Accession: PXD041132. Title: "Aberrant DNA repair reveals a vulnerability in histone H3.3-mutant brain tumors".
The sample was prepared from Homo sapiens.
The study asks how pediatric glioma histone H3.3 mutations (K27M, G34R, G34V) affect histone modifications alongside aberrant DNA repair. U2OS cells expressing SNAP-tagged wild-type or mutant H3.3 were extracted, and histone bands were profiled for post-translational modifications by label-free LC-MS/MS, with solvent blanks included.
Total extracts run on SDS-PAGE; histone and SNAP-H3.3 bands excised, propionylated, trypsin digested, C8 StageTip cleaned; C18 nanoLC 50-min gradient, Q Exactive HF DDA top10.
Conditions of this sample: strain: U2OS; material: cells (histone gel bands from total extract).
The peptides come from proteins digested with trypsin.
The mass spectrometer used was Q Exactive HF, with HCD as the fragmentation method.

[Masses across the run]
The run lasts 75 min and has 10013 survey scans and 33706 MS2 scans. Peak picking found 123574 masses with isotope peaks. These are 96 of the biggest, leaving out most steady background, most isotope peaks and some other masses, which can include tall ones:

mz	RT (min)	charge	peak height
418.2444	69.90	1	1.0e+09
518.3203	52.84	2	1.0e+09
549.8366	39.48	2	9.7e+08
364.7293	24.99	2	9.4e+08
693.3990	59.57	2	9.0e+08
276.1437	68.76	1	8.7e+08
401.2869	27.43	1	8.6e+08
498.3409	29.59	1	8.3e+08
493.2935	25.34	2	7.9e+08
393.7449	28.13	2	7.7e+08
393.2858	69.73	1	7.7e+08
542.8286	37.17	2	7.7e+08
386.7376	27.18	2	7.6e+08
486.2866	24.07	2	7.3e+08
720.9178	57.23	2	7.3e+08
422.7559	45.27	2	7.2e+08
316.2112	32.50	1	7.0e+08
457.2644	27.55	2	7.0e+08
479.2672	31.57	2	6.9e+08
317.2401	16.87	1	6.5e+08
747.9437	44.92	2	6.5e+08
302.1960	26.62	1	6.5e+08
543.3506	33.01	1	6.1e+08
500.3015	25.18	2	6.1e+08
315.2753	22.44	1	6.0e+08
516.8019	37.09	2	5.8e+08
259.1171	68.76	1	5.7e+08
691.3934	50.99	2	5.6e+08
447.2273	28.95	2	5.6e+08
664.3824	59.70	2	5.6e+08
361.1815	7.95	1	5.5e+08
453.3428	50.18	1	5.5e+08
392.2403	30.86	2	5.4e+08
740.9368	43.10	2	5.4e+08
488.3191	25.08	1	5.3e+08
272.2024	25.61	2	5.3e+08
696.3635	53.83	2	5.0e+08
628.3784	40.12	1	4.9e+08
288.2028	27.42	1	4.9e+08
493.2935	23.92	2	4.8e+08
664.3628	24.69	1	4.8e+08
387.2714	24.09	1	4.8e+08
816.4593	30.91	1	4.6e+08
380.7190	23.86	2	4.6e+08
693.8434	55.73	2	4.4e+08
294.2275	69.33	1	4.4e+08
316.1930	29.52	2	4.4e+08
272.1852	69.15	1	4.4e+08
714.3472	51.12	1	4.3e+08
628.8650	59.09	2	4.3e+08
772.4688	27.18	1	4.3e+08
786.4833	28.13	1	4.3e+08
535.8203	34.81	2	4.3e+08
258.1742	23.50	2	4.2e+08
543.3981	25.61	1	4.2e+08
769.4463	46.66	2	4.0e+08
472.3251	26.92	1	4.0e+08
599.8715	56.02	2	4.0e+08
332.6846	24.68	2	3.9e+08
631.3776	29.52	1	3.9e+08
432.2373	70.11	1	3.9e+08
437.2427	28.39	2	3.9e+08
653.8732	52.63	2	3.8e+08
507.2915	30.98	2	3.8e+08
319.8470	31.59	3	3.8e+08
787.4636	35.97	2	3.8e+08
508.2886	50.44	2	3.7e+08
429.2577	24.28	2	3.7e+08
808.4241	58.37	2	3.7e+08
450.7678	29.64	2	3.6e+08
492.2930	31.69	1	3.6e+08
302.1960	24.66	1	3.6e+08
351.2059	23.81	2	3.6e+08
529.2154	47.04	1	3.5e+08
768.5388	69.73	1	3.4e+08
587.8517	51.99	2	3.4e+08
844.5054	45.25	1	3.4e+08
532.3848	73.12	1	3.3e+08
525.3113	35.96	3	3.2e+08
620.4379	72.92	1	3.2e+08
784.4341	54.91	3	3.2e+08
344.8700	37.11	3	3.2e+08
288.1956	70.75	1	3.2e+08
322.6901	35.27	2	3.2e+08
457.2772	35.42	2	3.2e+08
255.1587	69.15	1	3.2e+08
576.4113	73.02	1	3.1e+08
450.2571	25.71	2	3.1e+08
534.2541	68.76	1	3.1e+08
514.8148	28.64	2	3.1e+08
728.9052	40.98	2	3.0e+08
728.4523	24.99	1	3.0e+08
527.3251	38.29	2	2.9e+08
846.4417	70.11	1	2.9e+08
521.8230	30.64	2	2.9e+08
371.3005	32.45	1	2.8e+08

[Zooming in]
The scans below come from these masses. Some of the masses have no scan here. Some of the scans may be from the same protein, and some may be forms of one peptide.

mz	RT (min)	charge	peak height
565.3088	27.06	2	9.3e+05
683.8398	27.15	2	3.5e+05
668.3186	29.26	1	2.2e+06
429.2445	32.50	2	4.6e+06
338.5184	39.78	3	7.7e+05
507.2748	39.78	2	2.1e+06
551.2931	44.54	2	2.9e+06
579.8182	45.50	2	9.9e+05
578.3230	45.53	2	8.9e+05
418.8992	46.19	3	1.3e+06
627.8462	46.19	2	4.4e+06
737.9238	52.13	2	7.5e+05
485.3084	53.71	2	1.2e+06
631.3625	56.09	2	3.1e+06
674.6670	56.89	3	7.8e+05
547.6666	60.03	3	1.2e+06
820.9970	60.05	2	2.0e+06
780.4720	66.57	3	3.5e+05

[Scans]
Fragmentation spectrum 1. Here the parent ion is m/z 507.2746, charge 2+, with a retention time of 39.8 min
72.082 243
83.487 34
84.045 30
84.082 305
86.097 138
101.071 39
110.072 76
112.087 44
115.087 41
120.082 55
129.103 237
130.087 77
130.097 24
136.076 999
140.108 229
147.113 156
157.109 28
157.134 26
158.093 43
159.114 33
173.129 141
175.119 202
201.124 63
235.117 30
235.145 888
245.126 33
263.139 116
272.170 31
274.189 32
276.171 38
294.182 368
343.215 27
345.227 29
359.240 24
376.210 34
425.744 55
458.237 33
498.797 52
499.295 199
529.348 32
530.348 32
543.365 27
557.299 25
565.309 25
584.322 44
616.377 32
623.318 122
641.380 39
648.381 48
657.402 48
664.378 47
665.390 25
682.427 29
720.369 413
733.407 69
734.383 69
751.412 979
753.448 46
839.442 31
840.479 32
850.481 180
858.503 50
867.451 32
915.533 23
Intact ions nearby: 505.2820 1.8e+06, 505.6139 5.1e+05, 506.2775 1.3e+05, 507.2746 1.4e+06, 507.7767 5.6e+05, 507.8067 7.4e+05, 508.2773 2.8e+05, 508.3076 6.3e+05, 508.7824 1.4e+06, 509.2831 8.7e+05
Suggested sequence: YVSVRDFK (99%)
From: Activated RNA polymerase II transcriptional coactivator p15 (SUB1, P53999)
What each peak is: 136.076: immonium Y, 751.412: y6, 235.145: a2, 720.369: b6, 294.182: y2, 84.082: immonium K-NH3, 72.082: immonium V, 129.103: y1-H2O, 850.481: y7, 147.113: y1, 263.139: b2, 130.087: y1-NH3, 733.407: y6-H2O, 734.383: y6-NH3, 425.744: y7^2, 120.082: immonium F, 664.378: y5, 112.087: immonium R-NH3, 276.171: y2-H2O, 376.210: y6^2, 245.126: b2-H2O, 458.237: internal-SVRD, 565.309: y4

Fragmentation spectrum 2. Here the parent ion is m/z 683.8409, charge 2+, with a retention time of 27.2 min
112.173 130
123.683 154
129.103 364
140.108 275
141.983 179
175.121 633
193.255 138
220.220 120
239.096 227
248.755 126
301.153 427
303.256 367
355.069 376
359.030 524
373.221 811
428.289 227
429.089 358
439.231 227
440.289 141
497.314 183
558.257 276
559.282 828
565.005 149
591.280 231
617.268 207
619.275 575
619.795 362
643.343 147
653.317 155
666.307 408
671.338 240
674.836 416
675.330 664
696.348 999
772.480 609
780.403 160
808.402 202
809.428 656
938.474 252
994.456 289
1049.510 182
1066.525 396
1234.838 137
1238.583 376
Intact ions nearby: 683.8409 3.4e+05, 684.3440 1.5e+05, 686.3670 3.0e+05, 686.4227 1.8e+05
Suggested sequence: KGDQELHGEPTR (99%)
From: Cell adhesion molecule 3 (CADM3, Q8N126)
What each peak is: 696.348: y6, 559.282: y5, 373.221: y3, 675.330: p-NH3^2, 809.428: y7, 175.121: y1, 301.153: b3, 674.836: p-H2O^2, 1066.525: y9, 1238.583: y11, 619.795: y11^2, 994.456: b9, 558.257: b5, 938.474: y8, 671.338: b6, 591.280: y10^2, 808.402: b7, 1049.510: y9-NH3, 780.403: a7, 653.317: b6-H2O, 643.343: a6

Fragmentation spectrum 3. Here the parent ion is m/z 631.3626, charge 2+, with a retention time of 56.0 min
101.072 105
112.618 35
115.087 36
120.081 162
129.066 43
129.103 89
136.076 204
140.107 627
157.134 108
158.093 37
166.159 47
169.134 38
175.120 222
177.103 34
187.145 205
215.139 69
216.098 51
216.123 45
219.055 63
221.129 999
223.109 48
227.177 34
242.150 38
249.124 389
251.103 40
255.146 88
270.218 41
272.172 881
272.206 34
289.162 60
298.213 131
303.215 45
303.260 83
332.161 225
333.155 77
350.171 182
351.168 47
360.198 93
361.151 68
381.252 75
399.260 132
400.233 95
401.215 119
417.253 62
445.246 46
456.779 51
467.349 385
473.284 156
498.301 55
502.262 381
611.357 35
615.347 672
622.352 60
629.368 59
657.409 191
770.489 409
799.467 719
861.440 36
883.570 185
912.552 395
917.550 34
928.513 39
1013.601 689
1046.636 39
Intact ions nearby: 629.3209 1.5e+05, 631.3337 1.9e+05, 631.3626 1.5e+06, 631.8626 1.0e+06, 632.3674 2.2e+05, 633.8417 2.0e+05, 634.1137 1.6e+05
Suggested sequence: TFTLK(prop)LTEPR (90%)
From: PDZ domain-containing protein GIPC1 (GIPC1, O14908)
What each peak is: 221.129: a2, 272.172: y2, 799.467: y6, 1013.601: y8, 615.347: y5, 912.552: y7, 249.124: b2, 502.262: y4, 332.161: b3-H2O, 175.120: y1, 187.145: internal-TL-CO, 350.171: b3, 120.081: immonium F, 399.260: internal-TLK(prop), 298.213: internal-LK(prop), 401.215: y3, 255.146: y2-NH3, 381.252: internal-TLK(prop)-H2O, 215.139: internal-TL, 622.352: p-H2O^2, 629.368: b5-H2O, 498.301: y8-H2O^2, 456.779: y7^2, 445.246: b4-H2O, 270.218: internal-LK(prop)-CO, 158.093: y1-NH3

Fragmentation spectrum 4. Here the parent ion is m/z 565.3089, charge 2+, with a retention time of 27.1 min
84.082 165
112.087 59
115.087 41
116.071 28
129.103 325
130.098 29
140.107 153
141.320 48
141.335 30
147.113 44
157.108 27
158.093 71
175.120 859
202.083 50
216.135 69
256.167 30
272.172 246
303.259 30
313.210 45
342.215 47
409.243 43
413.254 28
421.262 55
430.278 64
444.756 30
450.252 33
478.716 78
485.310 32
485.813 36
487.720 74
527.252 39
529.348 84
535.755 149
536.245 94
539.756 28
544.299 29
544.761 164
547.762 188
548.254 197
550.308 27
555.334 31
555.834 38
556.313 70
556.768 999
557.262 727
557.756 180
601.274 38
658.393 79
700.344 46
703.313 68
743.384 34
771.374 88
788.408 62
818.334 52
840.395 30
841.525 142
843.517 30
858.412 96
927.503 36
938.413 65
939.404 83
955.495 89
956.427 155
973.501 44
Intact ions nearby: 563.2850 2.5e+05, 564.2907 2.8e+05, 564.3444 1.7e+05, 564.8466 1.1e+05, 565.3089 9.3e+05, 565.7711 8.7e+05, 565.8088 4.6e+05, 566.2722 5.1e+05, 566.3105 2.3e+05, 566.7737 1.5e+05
Suggested sequence: SNNREVAK(prop)R (90%)
From: Replication protein A 70 kDa DNA-binding subunit (RPA1, P27694)
What each peak is: 175.120: y1, 955.495: b8, 771.374: b7, 529.348: y4, 658.393: y5, 158.093: y1-NH3, 430.278: y3, 112.087: immonium R-NH3, 202.083: b2, 342.215: y2-NH3, 700.344: b6, 601.274: b5, 927.503: a8, 743.384: a7, 413.254: y3-NH3, 157.108: y1-H2O

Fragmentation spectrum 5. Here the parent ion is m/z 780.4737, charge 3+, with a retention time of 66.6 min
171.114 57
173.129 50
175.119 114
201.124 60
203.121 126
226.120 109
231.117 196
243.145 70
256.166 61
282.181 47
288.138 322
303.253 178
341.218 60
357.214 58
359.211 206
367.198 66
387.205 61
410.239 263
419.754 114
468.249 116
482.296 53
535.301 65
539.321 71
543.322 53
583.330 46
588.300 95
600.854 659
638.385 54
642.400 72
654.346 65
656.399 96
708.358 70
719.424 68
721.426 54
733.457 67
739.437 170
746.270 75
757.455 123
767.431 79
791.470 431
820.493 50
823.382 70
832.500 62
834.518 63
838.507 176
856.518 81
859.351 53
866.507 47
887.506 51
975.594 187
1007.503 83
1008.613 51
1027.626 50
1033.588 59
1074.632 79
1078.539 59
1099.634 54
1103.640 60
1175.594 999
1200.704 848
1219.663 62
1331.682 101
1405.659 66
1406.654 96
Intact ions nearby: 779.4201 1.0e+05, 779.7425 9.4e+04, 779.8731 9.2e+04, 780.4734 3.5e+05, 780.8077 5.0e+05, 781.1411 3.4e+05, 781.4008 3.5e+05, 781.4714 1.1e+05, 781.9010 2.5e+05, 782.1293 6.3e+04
Suggested sequence: TAK(prop)SLVTVLGIPQK(prop)PIITGYK (90%)
From: Cell adhesion molecule 3 (CADM3, Q8N126)
What each peak is: 1200.704: y10, 600.854: y10^2, 791.470: y7, 410.239: internal-PQK(prop), 975.594: y8, 838.507: b8-H2O, 739.437: b7-H2O, 757.455: b7, 468.249: y4, 419.754: b8-H2O^2, 226.120: internal-PQ, 656.399: b6, 856.518: b8, 539.321: b5-H2O, 367.198: y3, 256.166: internal-AK(prop), 1103.640: y9, 201.124: internal-SL, 357.214: b3, 171.114: internal-LG, 638.385: b6-H2O, 482.296: internal-PIITG, 543.322: y9-H2O^2, 1008.613: b10-H2O, 173.129: internal-SL-CO, 282.181: internal-K(prop)P

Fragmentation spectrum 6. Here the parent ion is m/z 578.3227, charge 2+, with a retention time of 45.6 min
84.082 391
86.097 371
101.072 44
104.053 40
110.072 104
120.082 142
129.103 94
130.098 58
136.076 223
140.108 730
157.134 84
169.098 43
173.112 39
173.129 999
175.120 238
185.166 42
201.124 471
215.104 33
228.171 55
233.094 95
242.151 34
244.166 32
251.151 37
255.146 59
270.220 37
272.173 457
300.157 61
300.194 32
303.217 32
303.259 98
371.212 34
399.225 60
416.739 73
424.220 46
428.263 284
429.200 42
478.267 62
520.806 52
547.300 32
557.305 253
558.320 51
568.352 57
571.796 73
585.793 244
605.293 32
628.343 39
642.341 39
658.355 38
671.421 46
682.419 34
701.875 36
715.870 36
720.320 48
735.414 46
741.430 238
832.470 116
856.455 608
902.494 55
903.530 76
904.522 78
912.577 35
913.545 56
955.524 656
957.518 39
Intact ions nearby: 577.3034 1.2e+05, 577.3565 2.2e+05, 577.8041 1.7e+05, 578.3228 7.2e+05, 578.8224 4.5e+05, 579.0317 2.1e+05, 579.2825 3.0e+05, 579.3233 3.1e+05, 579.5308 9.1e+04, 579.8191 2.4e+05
Suggested sequence: SIVDK(prop)EGVPR (90%)
From: Eukaryotic translation initiation factor 3 subunit C-like protein (EIF3CL, B5ME19) (or a close relative)
What each peak is: 173.129: a2, 955.524: y8, 856.455: y7, 201.124: b2, 272.173: y2, 86.097: immonium L/I, 428.263: y4, 557.305: y5, 741.430: y6, 175.120: y1, 478.267: y8^2, 300.157: internal-DK(prop), 399.225: internal-VDK(prop), 255.146: y2-NH3, 429.200: internal-DK(prop)E, 215.104: internal-VD, 300.194: b3

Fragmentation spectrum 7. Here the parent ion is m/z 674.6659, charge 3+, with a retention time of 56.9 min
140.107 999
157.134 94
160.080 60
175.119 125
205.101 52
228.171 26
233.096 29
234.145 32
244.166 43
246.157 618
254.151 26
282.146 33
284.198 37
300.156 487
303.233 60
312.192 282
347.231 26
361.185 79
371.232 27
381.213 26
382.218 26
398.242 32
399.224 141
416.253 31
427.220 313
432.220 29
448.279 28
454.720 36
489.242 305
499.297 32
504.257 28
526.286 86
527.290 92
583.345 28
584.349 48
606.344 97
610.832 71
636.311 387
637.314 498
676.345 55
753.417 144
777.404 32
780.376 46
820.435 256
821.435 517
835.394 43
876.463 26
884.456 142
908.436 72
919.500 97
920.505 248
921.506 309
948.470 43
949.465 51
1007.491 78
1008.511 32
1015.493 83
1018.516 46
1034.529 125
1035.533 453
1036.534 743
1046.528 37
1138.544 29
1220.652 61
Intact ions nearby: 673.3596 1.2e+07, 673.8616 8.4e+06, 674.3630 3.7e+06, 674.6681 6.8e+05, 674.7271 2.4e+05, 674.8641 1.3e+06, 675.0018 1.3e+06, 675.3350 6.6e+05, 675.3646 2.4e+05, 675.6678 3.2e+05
Suggested sequence: MTPHEK(prop)QVMMFSATLSK (35%); anything else (65%)
From: Spliceosome RNA helicase DDX39B (DDX39B, Q13838), if the peptide is right
What each peak is: 753.417: y7, 884.456: y8, 606.344: y6, 1015.493: y9, 1007.491: b8, 908.436: b7, 205.101: a2, 780.376: b6, 454.720: b7^2, 234.145: y2, 233.096: b2, 1138.544: b9, 504.257: b8^2, 448.279: y4, 347.231: y3

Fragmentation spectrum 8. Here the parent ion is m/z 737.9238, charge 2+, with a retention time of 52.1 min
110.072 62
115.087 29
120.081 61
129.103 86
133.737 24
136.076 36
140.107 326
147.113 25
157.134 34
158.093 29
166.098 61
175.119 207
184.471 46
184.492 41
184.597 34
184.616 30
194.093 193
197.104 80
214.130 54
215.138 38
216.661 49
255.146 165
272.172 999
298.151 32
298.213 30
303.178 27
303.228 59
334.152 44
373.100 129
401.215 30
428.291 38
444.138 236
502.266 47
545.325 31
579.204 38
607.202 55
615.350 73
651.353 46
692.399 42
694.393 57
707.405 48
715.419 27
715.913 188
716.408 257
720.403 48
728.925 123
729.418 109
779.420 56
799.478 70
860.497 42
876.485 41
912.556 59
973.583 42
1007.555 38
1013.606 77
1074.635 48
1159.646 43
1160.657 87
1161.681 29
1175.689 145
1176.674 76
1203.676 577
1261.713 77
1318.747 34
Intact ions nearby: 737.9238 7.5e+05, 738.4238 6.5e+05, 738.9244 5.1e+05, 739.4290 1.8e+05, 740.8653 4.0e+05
Against scan 3, the neutral mass is about 213.12 Da heavier. Recurring here: scan 3's y1, y2, y3, y4, y5, y6, y7 and y8.
Suggested sequence: GRTFTLK(prop)LTEPR (90%)
From: PDZ domain-containing protein GIPC1 (GIPC1, O14908)
What each peak is: 272.172: y2, 1203.676: b10, 175.119: y1, 255.146: y2-NH3, 728.925: p-H2O^2, 729.418: p-NH3^2, 1160.657: y9, 197.104: b2-NH3, 1013.606: y8, 1261.713: y10, 615.350: y5, 799.478: y6, 120.081: immonium F, 912.556: y7, 214.130: b2, 1074.635: b9, 502.266: y4, 973.583: b8, 860.497: b7, 215.138: internal-TL, 298.151: b3-NH3, 401.215: y3, 298.213: internal-LK(prop), 158.093: y1-NH3

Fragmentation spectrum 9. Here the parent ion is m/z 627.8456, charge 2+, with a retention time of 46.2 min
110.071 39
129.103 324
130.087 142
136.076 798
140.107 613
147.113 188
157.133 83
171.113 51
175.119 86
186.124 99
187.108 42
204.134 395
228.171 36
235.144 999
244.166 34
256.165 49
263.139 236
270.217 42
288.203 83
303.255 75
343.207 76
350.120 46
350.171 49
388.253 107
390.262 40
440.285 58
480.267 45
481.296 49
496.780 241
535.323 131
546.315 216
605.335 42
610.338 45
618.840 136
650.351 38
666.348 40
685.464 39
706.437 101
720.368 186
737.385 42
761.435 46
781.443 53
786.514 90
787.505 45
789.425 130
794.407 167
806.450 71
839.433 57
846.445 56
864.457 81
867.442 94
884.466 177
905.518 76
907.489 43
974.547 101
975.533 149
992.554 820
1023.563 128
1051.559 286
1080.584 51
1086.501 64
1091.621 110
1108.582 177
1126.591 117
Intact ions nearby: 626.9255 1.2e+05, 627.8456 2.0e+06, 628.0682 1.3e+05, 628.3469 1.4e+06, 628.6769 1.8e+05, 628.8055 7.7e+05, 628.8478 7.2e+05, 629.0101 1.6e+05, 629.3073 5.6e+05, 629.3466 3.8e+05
Against scan 1, this peptide measures about 241.14 Da heavier. Shared peaks include that scan's b2, b6 and y1. Moved by the same mass, divided by the ion's charge: scan 1's y2 to 535.323 (y4 here), y4 to 806.450 (y6 here), y5 to 905.518 (y7 here), y6 to 992.554 (y8 here), y6^2 to 496.780 (y8^2 here).
Suggested sequence: YVSVRDFK(prop)GK (90%)
From: Activated RNA polymerase II transcriptional coactivator p15 (SUB1, P53999)
What each peak is: 235.144: a2, 992.554: y8, 136.076: immonium Y, 204.134: y2, 129.103: y1-H2O, 1051.559: b8, 496.780: y8^2, 263.139: b2, 546.315: y9^2, 147.113: y1, 720.368: b6, 1108.582: b9, 975.533: y8-NH3, 130.087: y1-NH3, 618.840: p-H2O^2, 535.323: y4, 789.425: y6-NH3, 1023.563: a8, 1091.621: y9, 388.253: y3, 974.547: y8-H2O, 186.124: y2-H2O, 867.442: b7, 343.207: internal-SVR, 905.518: y7, 806.450: y6, 1080.584: a9, 350.171: b3, 605.335: b5, 187.108: y2-NH3, 650.351: y5

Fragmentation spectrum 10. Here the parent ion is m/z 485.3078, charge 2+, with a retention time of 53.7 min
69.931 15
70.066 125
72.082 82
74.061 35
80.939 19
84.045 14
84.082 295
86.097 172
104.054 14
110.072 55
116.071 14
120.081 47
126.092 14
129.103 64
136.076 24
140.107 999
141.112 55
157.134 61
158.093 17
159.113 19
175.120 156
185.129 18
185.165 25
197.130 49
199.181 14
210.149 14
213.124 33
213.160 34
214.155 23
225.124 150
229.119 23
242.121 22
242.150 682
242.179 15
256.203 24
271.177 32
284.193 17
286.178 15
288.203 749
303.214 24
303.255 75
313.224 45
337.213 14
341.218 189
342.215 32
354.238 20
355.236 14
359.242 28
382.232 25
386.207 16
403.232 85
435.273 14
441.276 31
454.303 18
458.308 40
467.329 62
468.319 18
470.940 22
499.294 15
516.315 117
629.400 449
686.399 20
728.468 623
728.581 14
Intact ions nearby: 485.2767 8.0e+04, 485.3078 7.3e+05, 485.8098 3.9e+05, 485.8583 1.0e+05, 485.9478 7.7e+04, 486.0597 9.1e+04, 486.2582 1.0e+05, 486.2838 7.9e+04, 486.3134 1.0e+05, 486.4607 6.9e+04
Suggested sequence: GK(prop)VLIDIR (90%)
From: Activated RNA polymerase II transcriptional coactivator p15 (SUB1, P53999)
What each peak is: 288.203: y2, 242.150: b2, 728.468: y6, 629.400: y5, 341.218: b3, 86.097: immonium L/I, 175.120: y1, 225.124: b2-NH3, 516.315: y4, 403.232: y3, 72.082: immonium V, 313.224: a3, 213.160: internal-VL, 271.177: y2-NH3, 185.165: internal-VL-CO, 229.119: internal-ID, 214.155: a2, 454.303: b4, 158.093: y1-NH3, 386.207: y3-NH3, 499.294: y4-NH3

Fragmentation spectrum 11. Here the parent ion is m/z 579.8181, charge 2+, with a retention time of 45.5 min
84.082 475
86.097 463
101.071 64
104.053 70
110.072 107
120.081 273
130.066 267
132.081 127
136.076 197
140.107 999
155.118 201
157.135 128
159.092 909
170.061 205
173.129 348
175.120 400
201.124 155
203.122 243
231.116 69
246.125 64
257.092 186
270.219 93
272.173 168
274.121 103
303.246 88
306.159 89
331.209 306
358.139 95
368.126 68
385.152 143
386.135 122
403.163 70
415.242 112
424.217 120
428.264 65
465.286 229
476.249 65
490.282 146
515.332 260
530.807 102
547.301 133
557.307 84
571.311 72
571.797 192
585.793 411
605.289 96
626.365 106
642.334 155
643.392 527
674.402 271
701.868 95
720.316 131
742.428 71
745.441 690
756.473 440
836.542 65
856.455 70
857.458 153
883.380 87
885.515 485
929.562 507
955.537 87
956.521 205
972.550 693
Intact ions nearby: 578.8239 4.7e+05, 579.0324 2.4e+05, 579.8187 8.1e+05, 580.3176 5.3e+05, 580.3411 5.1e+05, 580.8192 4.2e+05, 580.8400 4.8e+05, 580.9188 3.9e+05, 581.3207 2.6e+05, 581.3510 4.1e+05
Suggested sequence: WSEIQK(prop)GVR (90%)
From: N-acylneuraminate cytidylyltransferase (CMAS, Q8NFW8)
What each peak is: 159.092: immonium W, 972.550: y8, 643.392: y5, 885.515: y7, 86.097: immonium L/I, 756.473: y6, 175.120: y1, 331.209: y3, 515.332: y4, 385.152: b3-H2O, 626.365: y5-NH3, 274.121: b2, 571.311: p-NH3^2, 403.163: b3, 246.125: a2, 101.071: immonium Q

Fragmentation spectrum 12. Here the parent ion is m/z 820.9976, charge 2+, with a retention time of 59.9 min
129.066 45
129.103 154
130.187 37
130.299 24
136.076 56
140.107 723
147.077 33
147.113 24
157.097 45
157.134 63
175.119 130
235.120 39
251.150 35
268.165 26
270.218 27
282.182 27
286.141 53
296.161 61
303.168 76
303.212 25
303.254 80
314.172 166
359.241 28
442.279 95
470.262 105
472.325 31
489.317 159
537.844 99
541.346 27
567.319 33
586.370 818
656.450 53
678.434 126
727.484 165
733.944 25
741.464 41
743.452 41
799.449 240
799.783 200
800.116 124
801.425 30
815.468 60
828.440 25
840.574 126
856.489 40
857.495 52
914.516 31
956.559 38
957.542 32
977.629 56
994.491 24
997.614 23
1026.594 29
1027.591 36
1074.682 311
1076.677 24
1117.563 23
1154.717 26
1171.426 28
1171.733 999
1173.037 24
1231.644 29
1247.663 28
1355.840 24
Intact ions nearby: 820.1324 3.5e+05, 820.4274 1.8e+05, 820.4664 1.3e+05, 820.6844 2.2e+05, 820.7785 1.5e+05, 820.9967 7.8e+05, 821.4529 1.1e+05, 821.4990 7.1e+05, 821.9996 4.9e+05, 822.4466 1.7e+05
Suggested sequence: GVEK(prop)PPHLAALILAR (90%)
From: N-acylneuraminate cytidylyltransferase (CMAS, Q8NFW8)
What each peak is: 1171.733: y11, 586.370: y11^2, 1074.682: y10, 314.172: internal-EK(prop), 727.484: y7, 489.317: y9^2, 129.103: a2, 175.119: y1, 840.574: y8, 678.434: y12^2, 470.262: b4, 537.844: y10^2, 296.161: internal-EK(prop)-H2O, 977.629: y9, 286.141: b3, 656.450: y6, 157.097: b2, 235.120: internal-PH, 251.150: internal-HL, 567.319: b5, 914.516: b8, 472.325: y4, 801.425: b7, 359.241: y3, 282.182: internal-K(prop)P, 1154.717: y11-NH3, 733.944: b14^2

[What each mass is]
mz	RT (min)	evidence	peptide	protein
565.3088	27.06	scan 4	SNNREVAK(prop)R	RPA1
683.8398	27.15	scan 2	KGDQELHGEPTR	CADM3
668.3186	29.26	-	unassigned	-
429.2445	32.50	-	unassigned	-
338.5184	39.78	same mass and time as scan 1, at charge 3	YVSVRDFK	SUB1
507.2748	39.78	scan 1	YVSVRDFK	SUB1
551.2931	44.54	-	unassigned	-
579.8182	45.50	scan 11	WSEIQK(prop)GVR	CMAS
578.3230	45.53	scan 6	SIVDK(prop)EGVPR	EIF3CL (or a close relative)
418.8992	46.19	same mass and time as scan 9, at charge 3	YVSVRDFK(prop)GK	SUB1
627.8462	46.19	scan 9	YVSVRDFK(prop)GK	SUB1
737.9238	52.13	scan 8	GRTFTLK(prop)LTEPR	GIPC1
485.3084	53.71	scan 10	GK(prop)VLIDIR	SUB1
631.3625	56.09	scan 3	TFTLK(prop)LTEPR	GIPC1
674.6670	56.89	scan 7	MTPHEK(prop)QVMMFSATLSK (only a guess)	DDX39B, if the peptide is right
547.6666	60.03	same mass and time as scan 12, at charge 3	GVEK(prop)PPHLAALILAR	CMAS
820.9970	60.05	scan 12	GVEK(prop)PPHLAALILAR	CMAS
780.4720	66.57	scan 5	TAK(prop)SLVTVLGIPQK(prop)PIITGYK	CADM3

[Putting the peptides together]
- Scans 1, 9 and 10: 3 peptides of Activated RNA polymerase II transcriptional coactivator p15 (SUB1, P53999). These scans cover residues 71-86 of its 127 residues.
- Scans 2 and 5: 2 peptides of Cell adhesion molecule 3 (CADM3, Q8N126). These scans cover residues 119-139 and 167-178 of its 398 residues.
- Scans 3 and 8: 2 peptides of PDZ domain-containing protein GIPC1 (GIPC1, O14908). These scans cover residues 204-215 of its 333 residues.
- Scans 11 and 12: 2 peptides of N-acylneuraminate cytidylyltransferase (CMAS, Q8NFW8). These scans cover residues 38-52 and 180-188 of its 434 residues.